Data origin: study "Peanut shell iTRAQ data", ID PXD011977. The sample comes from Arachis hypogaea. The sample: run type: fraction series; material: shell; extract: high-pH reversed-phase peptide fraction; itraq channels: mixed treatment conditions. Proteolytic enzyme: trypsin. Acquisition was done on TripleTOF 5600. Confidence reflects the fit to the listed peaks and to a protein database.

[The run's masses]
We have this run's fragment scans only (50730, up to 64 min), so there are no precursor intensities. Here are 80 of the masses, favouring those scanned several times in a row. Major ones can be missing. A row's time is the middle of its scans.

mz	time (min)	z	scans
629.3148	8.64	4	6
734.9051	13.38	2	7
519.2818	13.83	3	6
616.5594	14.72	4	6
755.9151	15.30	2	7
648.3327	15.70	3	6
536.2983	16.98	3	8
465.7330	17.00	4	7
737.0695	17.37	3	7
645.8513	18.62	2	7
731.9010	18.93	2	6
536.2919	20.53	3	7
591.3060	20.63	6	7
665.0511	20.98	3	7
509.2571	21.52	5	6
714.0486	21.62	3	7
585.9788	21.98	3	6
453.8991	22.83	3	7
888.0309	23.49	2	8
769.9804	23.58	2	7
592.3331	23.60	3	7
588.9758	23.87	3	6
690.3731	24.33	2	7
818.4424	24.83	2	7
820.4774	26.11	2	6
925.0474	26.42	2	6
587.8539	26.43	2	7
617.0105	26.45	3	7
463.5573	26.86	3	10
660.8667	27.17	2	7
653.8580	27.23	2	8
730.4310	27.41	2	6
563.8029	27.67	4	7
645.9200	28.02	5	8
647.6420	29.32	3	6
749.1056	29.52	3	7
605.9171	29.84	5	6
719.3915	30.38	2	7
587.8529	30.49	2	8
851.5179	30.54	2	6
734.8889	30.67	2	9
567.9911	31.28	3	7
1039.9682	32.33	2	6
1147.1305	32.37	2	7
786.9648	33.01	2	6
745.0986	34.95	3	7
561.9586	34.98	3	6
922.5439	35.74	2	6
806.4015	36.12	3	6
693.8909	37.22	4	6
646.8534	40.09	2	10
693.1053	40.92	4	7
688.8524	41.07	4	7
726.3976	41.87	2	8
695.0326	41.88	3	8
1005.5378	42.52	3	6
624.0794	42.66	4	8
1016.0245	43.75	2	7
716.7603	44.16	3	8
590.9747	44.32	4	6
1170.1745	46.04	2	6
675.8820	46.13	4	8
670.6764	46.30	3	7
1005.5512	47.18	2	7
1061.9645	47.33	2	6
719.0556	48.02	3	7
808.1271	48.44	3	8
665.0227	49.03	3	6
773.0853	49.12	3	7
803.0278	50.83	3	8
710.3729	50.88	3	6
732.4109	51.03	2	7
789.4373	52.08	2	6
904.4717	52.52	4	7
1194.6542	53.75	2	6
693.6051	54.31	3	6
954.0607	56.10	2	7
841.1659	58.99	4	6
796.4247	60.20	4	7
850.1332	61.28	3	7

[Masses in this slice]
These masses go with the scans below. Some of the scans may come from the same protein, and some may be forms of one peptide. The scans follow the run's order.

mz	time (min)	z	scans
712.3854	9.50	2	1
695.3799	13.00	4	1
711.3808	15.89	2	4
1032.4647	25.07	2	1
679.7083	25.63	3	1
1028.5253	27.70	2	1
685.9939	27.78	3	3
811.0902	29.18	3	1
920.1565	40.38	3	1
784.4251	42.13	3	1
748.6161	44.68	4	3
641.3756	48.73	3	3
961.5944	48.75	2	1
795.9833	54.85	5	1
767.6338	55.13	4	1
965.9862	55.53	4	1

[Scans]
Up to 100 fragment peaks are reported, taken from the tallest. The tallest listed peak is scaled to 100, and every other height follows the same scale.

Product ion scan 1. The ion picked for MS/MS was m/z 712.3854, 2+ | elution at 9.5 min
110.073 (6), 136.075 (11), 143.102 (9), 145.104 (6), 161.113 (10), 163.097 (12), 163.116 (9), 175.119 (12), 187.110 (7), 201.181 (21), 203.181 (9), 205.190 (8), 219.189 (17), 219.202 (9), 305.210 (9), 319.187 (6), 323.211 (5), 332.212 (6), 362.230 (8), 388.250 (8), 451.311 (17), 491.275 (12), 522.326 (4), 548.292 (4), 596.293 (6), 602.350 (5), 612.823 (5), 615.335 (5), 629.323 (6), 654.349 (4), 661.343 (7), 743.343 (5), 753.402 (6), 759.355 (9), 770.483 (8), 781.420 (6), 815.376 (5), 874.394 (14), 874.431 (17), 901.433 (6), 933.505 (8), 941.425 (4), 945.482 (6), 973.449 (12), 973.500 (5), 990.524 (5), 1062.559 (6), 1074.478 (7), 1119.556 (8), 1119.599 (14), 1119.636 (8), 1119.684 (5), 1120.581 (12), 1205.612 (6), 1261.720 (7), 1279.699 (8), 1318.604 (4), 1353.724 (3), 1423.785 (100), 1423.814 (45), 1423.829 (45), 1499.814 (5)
Ions assigned:
ion	m/z
y1	451.31
y4	770.48
y6	1062.56
b1	362.23
b2	491.28
b3	654.35
b5	874.43
b6	973.50
precursor	1423.81
Imm-Y	136.08
Leading candidate: (+304.21)-GEYGYVK(+304.21) (low, 50%); else none of these (low, 50%)
From: Peptidase C14 caspase domain-containing protein (Ahy_B01g056446, A0A445AYU9), if the peptide is right

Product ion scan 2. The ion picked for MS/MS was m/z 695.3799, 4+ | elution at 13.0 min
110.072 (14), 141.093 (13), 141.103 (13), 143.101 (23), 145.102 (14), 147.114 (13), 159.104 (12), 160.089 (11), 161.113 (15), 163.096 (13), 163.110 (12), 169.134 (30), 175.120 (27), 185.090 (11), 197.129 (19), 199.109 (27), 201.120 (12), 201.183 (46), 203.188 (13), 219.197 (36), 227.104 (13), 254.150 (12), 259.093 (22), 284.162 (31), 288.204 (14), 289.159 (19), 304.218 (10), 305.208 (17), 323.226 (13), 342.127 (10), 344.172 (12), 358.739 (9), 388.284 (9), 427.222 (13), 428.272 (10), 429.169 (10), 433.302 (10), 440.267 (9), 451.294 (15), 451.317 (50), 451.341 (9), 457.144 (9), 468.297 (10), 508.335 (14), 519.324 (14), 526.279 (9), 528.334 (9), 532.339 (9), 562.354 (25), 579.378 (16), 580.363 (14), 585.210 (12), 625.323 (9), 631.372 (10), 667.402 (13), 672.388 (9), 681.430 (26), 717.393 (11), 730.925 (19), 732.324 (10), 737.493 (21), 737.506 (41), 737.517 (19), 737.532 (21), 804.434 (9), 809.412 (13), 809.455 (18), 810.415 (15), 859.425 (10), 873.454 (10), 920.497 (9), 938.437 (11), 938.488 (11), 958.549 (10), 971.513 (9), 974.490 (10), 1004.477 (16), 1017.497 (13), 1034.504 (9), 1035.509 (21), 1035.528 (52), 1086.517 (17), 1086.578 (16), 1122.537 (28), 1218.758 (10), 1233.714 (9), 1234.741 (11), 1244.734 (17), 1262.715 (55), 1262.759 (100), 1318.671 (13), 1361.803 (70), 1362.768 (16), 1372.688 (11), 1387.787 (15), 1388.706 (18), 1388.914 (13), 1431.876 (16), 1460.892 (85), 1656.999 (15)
Ions assigned:
ion	m/z
y1	451.32
y2	579.38
y5	938.49
y6	1035.53
y7	1122.54
y9	1318.67
b1	737.52
b6	1262.76
b7	1361.80
b8	1460.89
b10	1657.00
y2-NH3	562.35
y6-H2O	1017.50
b6-H2O	1244.73
PVS internal	284.16
PED internal	342.13
Leading candidate: (+304.21)-K(+304.21)PTPTEVVPVSPEDDQK(+304.21) (high, 99%)
From: Pyruvate kinase (DS421_19g676130, A0A6B9VHT6)

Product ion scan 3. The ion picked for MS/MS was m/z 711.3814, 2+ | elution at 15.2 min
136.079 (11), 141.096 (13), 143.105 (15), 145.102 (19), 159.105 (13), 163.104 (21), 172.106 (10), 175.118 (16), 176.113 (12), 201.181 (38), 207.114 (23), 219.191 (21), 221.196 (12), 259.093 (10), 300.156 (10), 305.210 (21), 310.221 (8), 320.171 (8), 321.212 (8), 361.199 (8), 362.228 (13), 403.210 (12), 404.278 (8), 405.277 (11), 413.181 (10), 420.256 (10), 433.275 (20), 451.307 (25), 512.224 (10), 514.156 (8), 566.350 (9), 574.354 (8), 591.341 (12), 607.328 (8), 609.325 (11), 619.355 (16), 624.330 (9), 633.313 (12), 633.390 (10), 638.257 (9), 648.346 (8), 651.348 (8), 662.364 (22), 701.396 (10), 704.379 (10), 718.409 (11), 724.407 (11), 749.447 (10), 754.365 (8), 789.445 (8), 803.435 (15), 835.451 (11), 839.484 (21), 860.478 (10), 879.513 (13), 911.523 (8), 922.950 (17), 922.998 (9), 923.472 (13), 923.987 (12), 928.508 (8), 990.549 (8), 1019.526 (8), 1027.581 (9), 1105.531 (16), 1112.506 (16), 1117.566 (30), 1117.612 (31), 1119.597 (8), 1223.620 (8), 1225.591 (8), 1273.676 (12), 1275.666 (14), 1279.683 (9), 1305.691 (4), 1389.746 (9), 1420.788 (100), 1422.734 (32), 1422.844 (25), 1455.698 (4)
Ions assigned:
ion	m/z
y1	175.12
y7	704.38
y8	803.44
b1	362.23
b2	433.28
b3	619.36
b4	718.41
b5	789.45
b6	860.48
a2	405.28
whole tag	305.21
Leading candidate: (+304.21)-GAWVAASSNVR (fairly high, 90%)
From: Metallo-beta-lactamase domain-containing protein (Ahy_B09g099869, A0A444XV60)

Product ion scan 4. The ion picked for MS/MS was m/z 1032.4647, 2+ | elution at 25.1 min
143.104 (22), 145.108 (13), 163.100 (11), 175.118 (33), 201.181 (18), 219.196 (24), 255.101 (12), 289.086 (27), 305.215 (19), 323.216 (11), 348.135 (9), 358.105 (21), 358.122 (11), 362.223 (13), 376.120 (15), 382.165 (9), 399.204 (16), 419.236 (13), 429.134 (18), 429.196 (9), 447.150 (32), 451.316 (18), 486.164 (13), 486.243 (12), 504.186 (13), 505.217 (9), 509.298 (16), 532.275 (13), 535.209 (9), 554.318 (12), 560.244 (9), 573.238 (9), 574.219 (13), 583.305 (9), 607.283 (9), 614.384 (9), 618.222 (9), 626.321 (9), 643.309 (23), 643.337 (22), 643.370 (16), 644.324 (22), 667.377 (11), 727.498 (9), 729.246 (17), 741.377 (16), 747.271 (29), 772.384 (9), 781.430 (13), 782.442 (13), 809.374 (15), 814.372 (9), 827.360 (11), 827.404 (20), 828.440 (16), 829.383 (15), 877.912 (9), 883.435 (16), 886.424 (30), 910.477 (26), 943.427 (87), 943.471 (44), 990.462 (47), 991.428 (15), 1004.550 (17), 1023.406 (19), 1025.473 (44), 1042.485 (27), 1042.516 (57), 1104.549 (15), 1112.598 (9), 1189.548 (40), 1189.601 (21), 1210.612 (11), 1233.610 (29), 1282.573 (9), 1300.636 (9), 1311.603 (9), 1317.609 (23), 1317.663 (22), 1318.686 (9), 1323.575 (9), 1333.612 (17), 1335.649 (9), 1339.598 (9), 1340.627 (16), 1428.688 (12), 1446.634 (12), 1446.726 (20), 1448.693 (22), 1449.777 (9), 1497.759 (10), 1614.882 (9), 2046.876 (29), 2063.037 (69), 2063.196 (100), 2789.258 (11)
Ions assigned:
ion	m/z
y1	175.12
y3	399.20
y5	643.34
y6	772.38
y7	829.38
y8	886.42
y9	943.43
y10	1042.52
y12	1317.61
y15^2	809.37
b2	289.09
b3	376.12
b4	447.15
b5	504.19
b6	618.22
b7	747.27
y10-NH3	1025.47
y13-H2O	1428.69
b3-H2O	358.11
b5-H2O	486.16
b7-H2O	729.25
Leading candidate: (+42.01)-MDSAGNEQFVGGGEPFSHR (high, 99%)
From: RRM domain-containing protein (Ahy_B05g074493, A0A444YZ31)

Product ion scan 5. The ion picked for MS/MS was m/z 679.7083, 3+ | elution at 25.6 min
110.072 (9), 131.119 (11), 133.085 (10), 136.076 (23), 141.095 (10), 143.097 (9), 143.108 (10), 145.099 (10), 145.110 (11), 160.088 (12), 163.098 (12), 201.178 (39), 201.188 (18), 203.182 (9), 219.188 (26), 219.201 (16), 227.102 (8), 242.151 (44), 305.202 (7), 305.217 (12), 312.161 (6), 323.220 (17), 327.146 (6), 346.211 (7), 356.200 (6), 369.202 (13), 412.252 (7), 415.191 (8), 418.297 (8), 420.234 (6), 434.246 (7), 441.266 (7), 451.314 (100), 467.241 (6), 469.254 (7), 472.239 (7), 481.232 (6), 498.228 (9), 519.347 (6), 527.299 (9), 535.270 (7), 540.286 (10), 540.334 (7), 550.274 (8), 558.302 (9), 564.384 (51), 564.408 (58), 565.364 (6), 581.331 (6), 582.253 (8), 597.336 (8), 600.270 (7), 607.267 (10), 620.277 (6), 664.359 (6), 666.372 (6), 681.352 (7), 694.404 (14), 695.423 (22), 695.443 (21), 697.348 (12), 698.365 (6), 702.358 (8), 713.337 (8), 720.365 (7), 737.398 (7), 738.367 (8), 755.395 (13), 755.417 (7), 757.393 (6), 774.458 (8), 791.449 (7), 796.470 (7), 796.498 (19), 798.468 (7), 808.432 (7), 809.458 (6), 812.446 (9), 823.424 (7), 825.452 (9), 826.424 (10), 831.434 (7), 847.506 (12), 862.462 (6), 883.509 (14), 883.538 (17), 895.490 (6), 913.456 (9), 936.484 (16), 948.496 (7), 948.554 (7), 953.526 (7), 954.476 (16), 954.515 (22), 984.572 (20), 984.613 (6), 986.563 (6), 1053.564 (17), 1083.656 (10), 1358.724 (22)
Ions assigned:
ion	m/z
y1	451.31
y2	564.41
y3	695.44
y4	796.50
y5	883.51
y6	984.57
y7	1083.66
b2	242.15
b4	412.25
b6	597.34
b8	755.40
b10	954.52
b11	1053.56
y16-H2O^2	953.53
b8-H2O	737.40
b8-NH3	738.37
b9-H2O	808.43
b10-H2O	936.48
Leading candidate: IQLGQGSAAQVTSTMLK(+304.21) (high, 99%)
From: Mitochondrial dicarboxylate/tricarboxylate transporter DTC (Ahy_B10g106520, A0A444XBQ4)

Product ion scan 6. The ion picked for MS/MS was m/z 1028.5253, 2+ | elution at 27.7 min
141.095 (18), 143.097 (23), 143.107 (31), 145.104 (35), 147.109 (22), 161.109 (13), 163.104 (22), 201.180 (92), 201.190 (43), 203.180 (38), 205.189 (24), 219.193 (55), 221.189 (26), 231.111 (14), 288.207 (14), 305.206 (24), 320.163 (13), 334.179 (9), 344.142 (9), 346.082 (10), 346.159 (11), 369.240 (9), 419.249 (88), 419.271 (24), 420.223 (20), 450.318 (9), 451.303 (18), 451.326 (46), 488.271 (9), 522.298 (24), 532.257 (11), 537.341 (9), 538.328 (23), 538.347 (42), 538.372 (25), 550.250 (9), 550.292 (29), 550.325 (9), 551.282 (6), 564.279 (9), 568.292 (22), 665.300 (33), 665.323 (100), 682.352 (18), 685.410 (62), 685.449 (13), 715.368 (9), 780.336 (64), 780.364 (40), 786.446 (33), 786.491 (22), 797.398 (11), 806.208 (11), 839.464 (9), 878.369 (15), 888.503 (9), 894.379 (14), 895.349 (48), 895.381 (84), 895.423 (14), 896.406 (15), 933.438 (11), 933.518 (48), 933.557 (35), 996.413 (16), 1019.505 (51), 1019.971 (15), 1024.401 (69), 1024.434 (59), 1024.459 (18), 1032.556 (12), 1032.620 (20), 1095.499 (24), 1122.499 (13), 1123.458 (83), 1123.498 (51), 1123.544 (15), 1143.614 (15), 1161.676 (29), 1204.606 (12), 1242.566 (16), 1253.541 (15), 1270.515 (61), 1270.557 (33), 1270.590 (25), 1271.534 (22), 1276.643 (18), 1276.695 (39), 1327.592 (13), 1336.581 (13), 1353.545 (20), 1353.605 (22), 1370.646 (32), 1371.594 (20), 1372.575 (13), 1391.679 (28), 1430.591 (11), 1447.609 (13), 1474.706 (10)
Ions assigned:
ion	m/z
y1	451.33
y2	538.35
y3	685.41
y5	933.52
y6	1032.62
y8	1276.70
y9	1391.68
b1	419.25
b2	550.29
b3	665.32
b4	780.34
b5	895.38
b6	1024.43
b7	1123.50
b8	1270.56
b9	1371.59
y7-H2O	1143.61
b8-NH3	1253.54
b9-H2O	1353.61
a2	522.30
a8	1242.57
precursor-H2O^2	1019.51
DEV internal	344.14
Leading candidate: (+304.21)-NMDDDEVFTFSK(+304.21) (high, 99%)
From: pyridoxal 5'-phosphate synthase (glutamine hydrolyzing) (Ahy_A10g051260, A0A444WX78)

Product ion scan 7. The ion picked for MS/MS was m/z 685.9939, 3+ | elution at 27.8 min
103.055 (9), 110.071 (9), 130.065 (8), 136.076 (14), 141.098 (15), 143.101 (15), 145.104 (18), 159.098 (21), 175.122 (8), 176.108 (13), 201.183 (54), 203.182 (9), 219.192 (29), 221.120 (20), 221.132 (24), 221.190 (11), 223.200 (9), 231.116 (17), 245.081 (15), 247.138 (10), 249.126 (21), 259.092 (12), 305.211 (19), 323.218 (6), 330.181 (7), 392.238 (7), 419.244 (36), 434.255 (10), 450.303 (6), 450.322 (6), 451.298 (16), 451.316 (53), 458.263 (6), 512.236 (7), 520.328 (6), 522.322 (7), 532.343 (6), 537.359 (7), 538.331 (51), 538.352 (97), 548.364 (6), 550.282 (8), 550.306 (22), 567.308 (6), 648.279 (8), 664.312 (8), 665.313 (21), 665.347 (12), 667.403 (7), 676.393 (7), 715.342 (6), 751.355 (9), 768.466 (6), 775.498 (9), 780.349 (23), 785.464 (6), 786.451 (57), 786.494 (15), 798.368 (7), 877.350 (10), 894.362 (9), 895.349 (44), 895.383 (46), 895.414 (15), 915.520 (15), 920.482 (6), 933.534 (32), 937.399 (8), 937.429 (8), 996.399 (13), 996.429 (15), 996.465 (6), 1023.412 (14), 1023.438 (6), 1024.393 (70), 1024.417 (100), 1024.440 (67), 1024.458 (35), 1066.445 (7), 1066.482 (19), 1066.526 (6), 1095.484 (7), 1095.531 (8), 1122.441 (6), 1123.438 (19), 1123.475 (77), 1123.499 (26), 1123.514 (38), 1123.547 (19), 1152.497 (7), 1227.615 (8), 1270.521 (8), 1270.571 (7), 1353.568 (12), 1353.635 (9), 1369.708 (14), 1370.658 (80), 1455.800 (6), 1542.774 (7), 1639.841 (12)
Same neutral mass as scan 6, in a different charge state and at about the same time. The peaks in common include that scan's b4, b5, b6, b7, b8, y1, y2 and y5.
Ions assigned:
ion	m/z
y1	451.32
y2	538.35
y4	786.45
y5	933.53
b2	550.31
b3	665.31
b4	780.35
b5	895.38
b6	1024.42
b7	1123.50
b8	1270.57
y3-H2O	667.40
y4-H2O	768.47
y5-H2O	915.52
y5-H2O^2	458.26
b5-H2O	877.35
b9-H2O	1353.57
a6	996.43
whole tag	305.21
Leading candidate: (+304.21)-NMDDDEVFTFSK(+304.21) (high, 99%)
From: pyridoxal 5'-phosphate synthase (glutamine hydrolyzing) (Ahy_A10g051260, A0A444WX78)

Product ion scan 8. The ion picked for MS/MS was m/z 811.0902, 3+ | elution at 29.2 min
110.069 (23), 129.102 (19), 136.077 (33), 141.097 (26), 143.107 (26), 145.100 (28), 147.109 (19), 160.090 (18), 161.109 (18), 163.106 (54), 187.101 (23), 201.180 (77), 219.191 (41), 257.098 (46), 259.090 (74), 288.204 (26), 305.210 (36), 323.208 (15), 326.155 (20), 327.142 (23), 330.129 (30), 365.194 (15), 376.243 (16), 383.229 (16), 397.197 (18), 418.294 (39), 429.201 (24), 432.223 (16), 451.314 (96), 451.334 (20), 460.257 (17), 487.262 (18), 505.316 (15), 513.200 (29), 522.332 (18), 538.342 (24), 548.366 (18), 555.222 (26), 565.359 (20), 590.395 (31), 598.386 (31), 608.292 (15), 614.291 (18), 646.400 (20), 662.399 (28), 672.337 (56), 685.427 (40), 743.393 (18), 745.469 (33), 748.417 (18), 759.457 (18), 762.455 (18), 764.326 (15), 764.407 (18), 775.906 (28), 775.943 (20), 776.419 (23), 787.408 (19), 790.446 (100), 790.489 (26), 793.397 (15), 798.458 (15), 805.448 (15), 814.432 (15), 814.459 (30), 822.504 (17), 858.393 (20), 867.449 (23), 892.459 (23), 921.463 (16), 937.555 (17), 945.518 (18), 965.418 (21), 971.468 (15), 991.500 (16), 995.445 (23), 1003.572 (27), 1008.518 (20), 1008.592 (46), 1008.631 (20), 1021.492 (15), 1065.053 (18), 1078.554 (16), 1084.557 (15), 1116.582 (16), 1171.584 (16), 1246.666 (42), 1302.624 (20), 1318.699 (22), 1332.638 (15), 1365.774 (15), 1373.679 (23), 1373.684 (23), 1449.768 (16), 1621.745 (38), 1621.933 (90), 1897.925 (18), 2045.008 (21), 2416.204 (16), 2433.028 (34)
Ions assigned:
ion	m/z
y1	451.31
y3	685.43
y4	814.46
y5	945.52
y14^2	921.46
b1	376.24
b5	790.45
b8	1116.58
b10	1302.62
b11	1373.68
Imm-Y	136.08
whole tag	305.21
Leading candidate: (+304.21)-ATLAEPNDGEALMEYAK(+304.21) (high, 99%)
From: Uncharacterized protein (Ahy_A09g042988, A0A445BH91)

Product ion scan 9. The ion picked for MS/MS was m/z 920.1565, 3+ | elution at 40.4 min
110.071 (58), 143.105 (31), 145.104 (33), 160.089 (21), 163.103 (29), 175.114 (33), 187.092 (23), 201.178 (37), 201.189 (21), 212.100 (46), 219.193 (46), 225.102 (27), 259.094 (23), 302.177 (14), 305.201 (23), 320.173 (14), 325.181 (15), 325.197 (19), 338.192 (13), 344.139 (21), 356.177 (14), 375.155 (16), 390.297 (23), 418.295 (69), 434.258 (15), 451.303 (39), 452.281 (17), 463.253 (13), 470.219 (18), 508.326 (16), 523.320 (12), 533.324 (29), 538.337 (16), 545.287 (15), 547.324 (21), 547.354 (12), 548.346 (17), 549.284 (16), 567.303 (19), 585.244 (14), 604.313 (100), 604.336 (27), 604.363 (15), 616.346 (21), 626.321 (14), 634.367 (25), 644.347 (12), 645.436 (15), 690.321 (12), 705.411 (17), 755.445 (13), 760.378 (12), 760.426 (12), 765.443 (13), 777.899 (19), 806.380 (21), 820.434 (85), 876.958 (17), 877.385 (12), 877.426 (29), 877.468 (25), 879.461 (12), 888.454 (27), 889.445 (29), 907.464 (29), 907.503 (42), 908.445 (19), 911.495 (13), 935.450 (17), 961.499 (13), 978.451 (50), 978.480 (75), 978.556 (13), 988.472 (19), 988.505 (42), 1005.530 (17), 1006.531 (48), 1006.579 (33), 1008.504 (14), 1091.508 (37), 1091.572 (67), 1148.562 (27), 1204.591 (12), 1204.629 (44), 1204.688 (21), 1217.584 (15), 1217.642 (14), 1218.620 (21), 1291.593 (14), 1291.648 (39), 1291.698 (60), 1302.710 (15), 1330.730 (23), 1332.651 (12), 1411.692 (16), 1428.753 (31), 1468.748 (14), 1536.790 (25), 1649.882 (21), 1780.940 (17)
Ions assigned:
ion	m/z
y6	604.31
y8	806.38
y9	877.43
y10	978.48
y11	1091.57
y12	1204.63
y13	1291.65
y14	1428.75
y17^2	876.96
b1	418.30
b3	634.37
b4	705.41
b5	820.43
b6	907.46
b7	1006.53
b9	1217.64
b10	1330.73
b12^2	777.90
b14	1780.94
y14-NH3	1411.69
y19-NH3^2	961.50
b6-H2O	889.45
b7-H2O	988.51
b12-H2O	1536.79
b13-H2O	1649.88
a1	390.30
a10	1302.71
Imm-H	110.07
Leading candidate: (+304.21)-IESADSVPNLHSIITASDGAMVAR (high, 99%)
From: Pyruvate kinase (DS421_19g676130, A0A6B9VHT6)

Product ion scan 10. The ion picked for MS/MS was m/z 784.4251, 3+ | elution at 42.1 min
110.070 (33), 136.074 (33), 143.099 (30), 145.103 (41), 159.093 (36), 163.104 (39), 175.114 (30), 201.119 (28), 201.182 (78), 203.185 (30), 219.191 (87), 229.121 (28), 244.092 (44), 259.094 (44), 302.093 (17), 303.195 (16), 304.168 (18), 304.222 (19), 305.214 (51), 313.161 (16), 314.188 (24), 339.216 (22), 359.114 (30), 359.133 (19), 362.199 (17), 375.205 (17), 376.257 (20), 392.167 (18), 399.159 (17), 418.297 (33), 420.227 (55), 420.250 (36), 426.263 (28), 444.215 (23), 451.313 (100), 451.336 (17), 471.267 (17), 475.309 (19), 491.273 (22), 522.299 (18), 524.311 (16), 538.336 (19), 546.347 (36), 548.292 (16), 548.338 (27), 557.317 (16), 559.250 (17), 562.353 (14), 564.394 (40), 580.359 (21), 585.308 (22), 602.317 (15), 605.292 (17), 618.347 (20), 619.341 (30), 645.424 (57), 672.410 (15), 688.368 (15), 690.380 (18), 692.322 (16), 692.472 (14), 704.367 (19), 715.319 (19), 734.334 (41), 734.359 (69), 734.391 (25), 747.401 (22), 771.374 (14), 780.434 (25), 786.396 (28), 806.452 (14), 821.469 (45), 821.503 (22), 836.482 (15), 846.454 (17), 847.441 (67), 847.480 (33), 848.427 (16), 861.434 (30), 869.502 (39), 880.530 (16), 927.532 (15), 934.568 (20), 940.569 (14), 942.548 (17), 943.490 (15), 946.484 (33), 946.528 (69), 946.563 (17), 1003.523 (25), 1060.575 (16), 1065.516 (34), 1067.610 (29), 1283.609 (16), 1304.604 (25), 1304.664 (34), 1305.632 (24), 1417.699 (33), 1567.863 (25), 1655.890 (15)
Ions assigned:
ion	m/z
y1	451.31
y2	564.39
y3	692.47
y4	821.50
y5	934.57
b2	491.27
b3	548.29
b4	619.34
b5	734.36
b6	847.44
b7	946.53
b8	1003.52
b9	1060.58
b11	1304.60
b12	1417.70
b4-NH3	602.32
GAD internal	244.09
Leading candidate: (+304.21)-N(+0.98)AGADLVGGEDLIEQIK(+304.21) (high, 98%)
From: Large ribosomal subunit protein uL1c (Ahy_B03g067465, A0A445A701)

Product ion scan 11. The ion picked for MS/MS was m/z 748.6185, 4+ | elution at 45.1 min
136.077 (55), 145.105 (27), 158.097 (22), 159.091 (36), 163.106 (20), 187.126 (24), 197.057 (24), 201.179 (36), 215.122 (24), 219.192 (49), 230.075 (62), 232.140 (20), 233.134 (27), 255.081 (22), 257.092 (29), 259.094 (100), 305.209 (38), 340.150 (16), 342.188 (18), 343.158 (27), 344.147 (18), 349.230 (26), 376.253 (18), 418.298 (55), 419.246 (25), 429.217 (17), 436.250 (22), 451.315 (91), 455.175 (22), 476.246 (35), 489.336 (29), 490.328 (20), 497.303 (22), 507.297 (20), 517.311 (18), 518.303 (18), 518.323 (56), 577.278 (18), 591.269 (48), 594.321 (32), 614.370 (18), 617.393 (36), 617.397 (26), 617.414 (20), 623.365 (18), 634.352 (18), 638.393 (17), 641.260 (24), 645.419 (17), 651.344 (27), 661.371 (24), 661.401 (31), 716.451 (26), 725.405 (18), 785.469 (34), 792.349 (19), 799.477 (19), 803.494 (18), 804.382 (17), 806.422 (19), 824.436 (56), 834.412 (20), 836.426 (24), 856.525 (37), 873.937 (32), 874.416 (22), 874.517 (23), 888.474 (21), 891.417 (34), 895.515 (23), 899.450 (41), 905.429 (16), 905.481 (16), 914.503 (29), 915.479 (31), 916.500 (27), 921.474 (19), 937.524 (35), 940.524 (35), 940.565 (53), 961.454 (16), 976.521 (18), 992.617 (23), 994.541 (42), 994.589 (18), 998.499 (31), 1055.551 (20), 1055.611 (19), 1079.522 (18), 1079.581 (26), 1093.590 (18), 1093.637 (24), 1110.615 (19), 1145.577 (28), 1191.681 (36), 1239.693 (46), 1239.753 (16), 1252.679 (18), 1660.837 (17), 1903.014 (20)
Ions assigned:
ion	m/z
y2	232.14
y7	792.35
y8	891.42
b1	436.25
b2	507.30
b3	594.32
b4	651.34
y18-NH3^2	998.50
Leading candidate: (+304.21)-MASGPSGSLINLTSTLEHVQDTSEGR (low, 55%); else none of these (low, 45%)
From: C3HC-type domain-containing protein (Ahy_B08g091546, A0A444Y2A5), if the peptide is right

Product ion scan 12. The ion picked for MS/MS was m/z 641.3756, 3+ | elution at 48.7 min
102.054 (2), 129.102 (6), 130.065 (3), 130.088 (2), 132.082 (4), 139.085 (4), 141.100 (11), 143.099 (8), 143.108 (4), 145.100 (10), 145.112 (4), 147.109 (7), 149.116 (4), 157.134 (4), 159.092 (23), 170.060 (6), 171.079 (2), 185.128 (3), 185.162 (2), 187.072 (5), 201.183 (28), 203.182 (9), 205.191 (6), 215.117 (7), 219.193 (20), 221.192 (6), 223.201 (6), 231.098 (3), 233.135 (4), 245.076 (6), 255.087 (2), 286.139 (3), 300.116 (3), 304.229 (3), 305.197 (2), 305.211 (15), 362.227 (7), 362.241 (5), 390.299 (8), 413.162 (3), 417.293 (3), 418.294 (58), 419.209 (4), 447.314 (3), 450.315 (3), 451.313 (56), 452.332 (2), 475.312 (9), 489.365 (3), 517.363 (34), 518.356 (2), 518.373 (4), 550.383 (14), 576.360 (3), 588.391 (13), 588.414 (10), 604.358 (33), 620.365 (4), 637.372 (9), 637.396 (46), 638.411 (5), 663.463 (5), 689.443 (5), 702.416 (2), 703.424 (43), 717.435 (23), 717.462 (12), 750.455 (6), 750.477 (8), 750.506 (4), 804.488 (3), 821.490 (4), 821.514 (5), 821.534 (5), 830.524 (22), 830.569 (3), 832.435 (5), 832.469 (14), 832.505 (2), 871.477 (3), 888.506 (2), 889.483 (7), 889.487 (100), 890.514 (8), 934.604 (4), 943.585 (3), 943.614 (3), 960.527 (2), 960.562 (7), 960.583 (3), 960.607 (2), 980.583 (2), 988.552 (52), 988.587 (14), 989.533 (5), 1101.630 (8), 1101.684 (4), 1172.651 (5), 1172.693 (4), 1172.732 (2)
Ions assigned:
ion	m/z
y1	451.31
y2	637.40
y3	750.48
y4	821.51
y5	934.60
b1	418.29
b2	517.36
b3	588.39
b4	703.42
b5	832.47
b6	889.49
b7	988.55
b8	1101.63
b9	1172.69
y2-NH3	620.37
y4-NH3	804.49
b6-H2O	871.48
a1	390.30
a2	489.37
a7	960.56
LA-CO internal	157.13
LA internal	185.13
AD internal	187.07
DE internal	245.08
VAD internal	286.14
Imm-E	102.05
Imm-W	159.09
whole tag	305.21
Leading candidate: (+304.21)-IVADEGVLALWK(+304.21) (high, 99%)
From: Mitochondrial dicarboxylate/tricarboxylate transporter DTC (Ahy_B10g106520, A0A444XBQ4)

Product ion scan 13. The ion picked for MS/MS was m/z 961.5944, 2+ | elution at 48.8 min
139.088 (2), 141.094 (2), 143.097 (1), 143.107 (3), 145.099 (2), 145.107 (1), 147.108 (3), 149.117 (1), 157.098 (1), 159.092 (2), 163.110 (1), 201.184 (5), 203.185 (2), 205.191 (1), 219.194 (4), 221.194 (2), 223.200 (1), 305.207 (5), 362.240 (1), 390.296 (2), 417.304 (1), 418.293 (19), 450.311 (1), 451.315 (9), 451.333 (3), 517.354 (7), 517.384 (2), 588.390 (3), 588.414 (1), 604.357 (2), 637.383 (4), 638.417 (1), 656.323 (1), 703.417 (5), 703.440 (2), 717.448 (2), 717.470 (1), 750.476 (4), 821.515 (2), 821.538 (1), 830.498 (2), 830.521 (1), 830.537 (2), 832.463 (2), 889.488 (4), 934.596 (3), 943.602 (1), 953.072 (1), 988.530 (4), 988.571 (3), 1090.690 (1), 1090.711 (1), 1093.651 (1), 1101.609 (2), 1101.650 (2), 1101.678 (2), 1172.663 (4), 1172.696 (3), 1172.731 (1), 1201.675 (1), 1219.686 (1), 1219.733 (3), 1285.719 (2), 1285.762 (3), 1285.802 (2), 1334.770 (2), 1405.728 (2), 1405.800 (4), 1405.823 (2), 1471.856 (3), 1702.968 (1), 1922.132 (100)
Same neutral mass as scan 12, at another charge and at about the same time. Recurring here: that scan's b6, b7, b8, b9, y1, y3, y4 and y5.
Ions assigned:
ion	m/z
y1	451.32
y3	750.48
y4	821.52
y5	934.60
y7	1090.69
y8	1219.73
y9	1334.77
y10	1405.80
y10^2	703.42
b1	418.29
b3	588.41
b4	703.44
b5	832.46
b6	889.49
b7	988.57
b8	1101.65
b9	1172.70
b10	1285.76
b11	1471.86
a1	390.30
precursor-NH3^2	953.07
Imm-W	159.09
Leading candidate: (+304.21)-IVADEGVLALWK(+304.21) (high, 99%)
From: Mitochondrial dicarboxylate/tricarboxylate transporter DTC (Ahy_B10g106520, A0A444XBQ4)

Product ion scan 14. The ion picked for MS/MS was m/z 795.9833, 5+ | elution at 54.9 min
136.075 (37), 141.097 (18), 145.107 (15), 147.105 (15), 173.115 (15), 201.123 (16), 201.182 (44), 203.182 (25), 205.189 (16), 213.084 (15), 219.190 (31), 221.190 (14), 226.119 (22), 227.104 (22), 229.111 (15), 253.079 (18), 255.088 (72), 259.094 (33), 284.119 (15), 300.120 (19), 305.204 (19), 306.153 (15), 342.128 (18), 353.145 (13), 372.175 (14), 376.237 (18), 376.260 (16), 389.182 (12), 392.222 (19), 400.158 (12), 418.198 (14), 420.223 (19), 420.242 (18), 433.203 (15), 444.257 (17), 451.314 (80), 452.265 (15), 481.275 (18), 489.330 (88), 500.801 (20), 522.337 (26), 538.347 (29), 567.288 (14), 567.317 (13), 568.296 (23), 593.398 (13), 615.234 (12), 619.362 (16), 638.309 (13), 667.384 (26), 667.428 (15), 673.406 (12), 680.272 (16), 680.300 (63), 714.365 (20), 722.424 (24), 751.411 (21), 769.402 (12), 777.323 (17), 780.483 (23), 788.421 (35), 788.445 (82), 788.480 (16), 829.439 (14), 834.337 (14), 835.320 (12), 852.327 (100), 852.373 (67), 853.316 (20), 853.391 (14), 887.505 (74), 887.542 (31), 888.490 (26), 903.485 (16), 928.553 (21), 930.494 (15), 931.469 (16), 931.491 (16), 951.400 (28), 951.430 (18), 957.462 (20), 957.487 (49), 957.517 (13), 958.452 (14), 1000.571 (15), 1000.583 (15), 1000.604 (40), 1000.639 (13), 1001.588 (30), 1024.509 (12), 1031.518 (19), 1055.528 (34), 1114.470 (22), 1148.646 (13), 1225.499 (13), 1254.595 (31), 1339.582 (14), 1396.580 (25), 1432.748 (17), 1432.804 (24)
Ions assigned:
ion	m/z
y2	306.15
y6	680.30
y9	951.43
y10	1114.47
y12	1339.58
y13	1396.58
b2	489.33
b4	673.41
b5	788.45
b6	887.51
b7	1000.60
b11	1432.80
y7-H2O	777.32
y8-H2O	834.34
y8-NH3	835.32
y11-NH3	1225.50
DPE internal	342.13
PQY internal	389.18
FVAD internal	433.20
Imm-Y	136.08
Leading candidate: (+304.21)-ALPSDVIFVADPEGSMMGLGSSIGPQYVGN(+0.98)GTSEMR at M+1 (fairly high, 90%)
From: Anthranilate phosphoribosyltransferase (Ahy_B03g062816, A0A444ZVD6)

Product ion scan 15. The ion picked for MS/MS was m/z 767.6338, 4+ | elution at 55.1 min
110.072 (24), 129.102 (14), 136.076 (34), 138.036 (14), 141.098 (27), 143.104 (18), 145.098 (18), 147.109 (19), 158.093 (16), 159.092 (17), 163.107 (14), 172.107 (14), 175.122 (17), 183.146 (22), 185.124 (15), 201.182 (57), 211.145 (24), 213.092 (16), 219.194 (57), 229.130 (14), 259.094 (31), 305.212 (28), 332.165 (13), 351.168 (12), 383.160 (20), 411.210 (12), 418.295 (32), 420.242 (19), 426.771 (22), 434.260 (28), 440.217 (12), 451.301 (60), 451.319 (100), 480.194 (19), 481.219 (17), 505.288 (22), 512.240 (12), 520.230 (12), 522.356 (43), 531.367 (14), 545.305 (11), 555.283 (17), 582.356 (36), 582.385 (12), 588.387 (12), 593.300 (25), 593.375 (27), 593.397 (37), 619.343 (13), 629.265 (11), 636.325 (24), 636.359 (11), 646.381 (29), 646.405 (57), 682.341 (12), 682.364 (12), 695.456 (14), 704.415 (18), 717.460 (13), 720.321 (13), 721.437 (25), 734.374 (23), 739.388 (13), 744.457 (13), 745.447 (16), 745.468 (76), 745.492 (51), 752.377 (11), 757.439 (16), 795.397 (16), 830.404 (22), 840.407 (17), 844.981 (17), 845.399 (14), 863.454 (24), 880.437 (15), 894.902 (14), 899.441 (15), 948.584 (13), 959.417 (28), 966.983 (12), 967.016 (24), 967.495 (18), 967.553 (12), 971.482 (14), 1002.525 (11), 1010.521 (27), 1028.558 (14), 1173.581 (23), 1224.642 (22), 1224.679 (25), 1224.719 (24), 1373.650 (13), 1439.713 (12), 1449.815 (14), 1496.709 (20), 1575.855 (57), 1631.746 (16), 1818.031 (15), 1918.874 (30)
Ions assigned:
ion	m/z
y1	451.32
y2	582.36
y3	695.46
b1	434.26
b2	505.29
b3	636.33
b6	863.45
b7	1010.52
b8	1173.58
b10	1439.71
b11	1496.71
b12^2	830.40
b13^2	894.90
b14^2	959.42
Imm-H	110.07
Imm-Y	136.08
whole tag	305.21
Leading candidate: (+304.21)-EAMVAGFYHEGYEEPLLMLMK(+304.21) at M+1 (high, 99%)
From: Anthranilate phosphoribosyltransferase (Ahy_B03g062816, A0A444ZVD6)

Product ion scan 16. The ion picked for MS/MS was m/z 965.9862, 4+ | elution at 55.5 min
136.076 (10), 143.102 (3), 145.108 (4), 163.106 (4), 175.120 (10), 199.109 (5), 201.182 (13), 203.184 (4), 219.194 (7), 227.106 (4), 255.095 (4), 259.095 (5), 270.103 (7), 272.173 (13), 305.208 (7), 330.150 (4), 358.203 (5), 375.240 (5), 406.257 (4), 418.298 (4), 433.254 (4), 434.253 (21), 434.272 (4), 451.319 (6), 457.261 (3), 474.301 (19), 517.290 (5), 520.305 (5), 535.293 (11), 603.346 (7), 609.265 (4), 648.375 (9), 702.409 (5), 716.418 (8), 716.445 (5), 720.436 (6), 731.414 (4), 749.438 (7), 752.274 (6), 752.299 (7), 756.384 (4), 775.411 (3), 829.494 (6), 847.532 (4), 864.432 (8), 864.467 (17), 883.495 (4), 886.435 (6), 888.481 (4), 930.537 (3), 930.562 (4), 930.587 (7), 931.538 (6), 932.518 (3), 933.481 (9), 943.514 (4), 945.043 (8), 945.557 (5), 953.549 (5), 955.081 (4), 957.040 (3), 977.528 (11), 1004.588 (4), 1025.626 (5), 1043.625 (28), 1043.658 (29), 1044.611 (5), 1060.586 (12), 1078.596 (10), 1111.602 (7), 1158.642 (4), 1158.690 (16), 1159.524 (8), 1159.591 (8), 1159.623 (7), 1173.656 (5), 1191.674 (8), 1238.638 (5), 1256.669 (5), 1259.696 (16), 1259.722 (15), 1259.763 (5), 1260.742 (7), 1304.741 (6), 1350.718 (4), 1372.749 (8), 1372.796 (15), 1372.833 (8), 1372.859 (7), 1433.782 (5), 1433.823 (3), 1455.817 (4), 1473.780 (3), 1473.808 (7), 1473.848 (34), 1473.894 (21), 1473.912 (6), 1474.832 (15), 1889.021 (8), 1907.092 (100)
Ions assigned:
ion	m/z
y1	175.12
y2	272.17
y7	775.41
y9	933.48
y11	1159.59
b2	520.31
b5	883.50
b7	1111.60
b4-H2O	702.41
b9-NH3	1238.64
b10-H2O	1350.72
Imm-Y	136.08
Leading candidate: (+304.21)-QSLSYLDGSLPGDYGFDPLGLSDPEGTGGFIEPR (low, 60%); else none of these (low, 40%)
From: Chlorophyll a-b binding protein, chloroplastic (Ahy_A07g031002, A0A445C2K4), if the peptide is right

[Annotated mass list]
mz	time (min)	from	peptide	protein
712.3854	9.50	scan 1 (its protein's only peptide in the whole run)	(+304.21)-GEYGYVK(+304.21) (uncertain)	Peptidase C14 caspase domain-containing protein (A0A445AYU9), if the peptide is right (rests on one peptide)
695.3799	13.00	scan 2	(+304.21)-K(+304.21)PTPTEVVPVSPEDDQK(+304.21)	Pyruvate kinase (A0A6B9VHT6)
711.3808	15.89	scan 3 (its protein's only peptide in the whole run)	(+304.21)-GAWVAASSNVR	Metallo-beta-lactamase domain-containing protein (A0A444XV60) (rests on one peptide)
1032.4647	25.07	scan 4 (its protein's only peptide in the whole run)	(+42.01)-MDSAGNEQFVGGGEPFSHR	RRM domain-containing protein (A0A444YZ31) (rests on one peptide)
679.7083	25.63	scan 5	IQLGQGSAAQVTSTMLK(+304.21)	Mitochondrial dicarboxylate/tricarboxylate transporter DTC (A0A444XBQ4)
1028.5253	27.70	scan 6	(+304.21)-NMDDDEVFTFSK(+304.21)	pyridoxal 5'-phosphate synthase (glutamine hydrolyzing) (A0A444WX78)
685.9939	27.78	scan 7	(+304.21)-NMDDDEVFTFSK(+304.21)	pyridoxal 5'-phosphate synthase (glutamine hydrolyzing) (A0A444WX78)
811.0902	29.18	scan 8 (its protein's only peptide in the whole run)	(+304.21)-ATLAEPNDGEALMEYAK(+304.21)	Uncharacterized protein (A0A445BH91) (rests on one peptide)
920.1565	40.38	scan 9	(+304.21)-IESADSVPNLHSIITASDGAMVAR	Pyruvate kinase (A0A6B9VHT6)
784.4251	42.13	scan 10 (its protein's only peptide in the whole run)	(+304.21)-N(+0.98)AGADLVGGEDLIEQIK(+304.21)	Large ribosomal subunit protein uL1c (A0A445A701) (rests on one peptide)
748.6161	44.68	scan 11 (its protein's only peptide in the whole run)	(+304.21)-MASGPSGSLINLTSTLEHVQDTSEGR (uncertain)	C3HC-type domain-containing protein (A0A444Y2A5), if the peptide is right (rests on one peptide)
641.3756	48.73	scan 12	(+304.21)-IVADEGVLALWK(+304.21)	Mitochondrial dicarboxylate/tricarboxylate transporter DTC (A0A444XBQ4)
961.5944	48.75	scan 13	(+304.21)-IVADEGVLALWK(+304.21)	Mitochondrial dicarboxylate/tricarboxylate transporter DTC (A0A444XBQ4)
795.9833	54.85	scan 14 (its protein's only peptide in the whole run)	(+304.21)-ALPSDVIFVADPEGSMMGLGSSIGPQYVGN(+0.98)GTSEMR at M+1	Anthranilate phosphoribosyltransferase (A0A444ZVD6) (rests on one peptide)
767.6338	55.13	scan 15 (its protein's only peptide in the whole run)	(+304.21)-EAMVAGFYHEGYEEPLLMLMK(+304.21) at M+1	Anthranilate phosphoribosyltransferase (A0A444ZVD6) (rests on one peptide)
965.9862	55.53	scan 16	(+304.21)-QSLSYLDGSLPGDYGFDPLGLSDPEGTGGFIEPR (uncertain)	Chlorophyll a-b binding protein, chloroplastic (A0A445C2K4), if the peptide is right

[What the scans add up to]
- Scans 2 and 9: 2 peptides of Pyruvate kinase (DS421_19g676130, A0A6B9VHT6). These scans cover residues 64-80 and 325-348 of its 578 residues.
- Scans 5, 12 and 13: 2 peptides of Mitochondrial dicarboxylate/tricarboxylate transporter DTC (Ahy_B10g106520, A0A444XBQ4). These scans cover residues 46-62 and 161-172 of its 302 residues.
- Scans 14 and 15: 2 peptides of Anthranilate phosphoribosyltransferase (Ahy_B03g062816, A0A444ZVD6). These scans cover residues 177-212 and 432-452 of its 606 residues.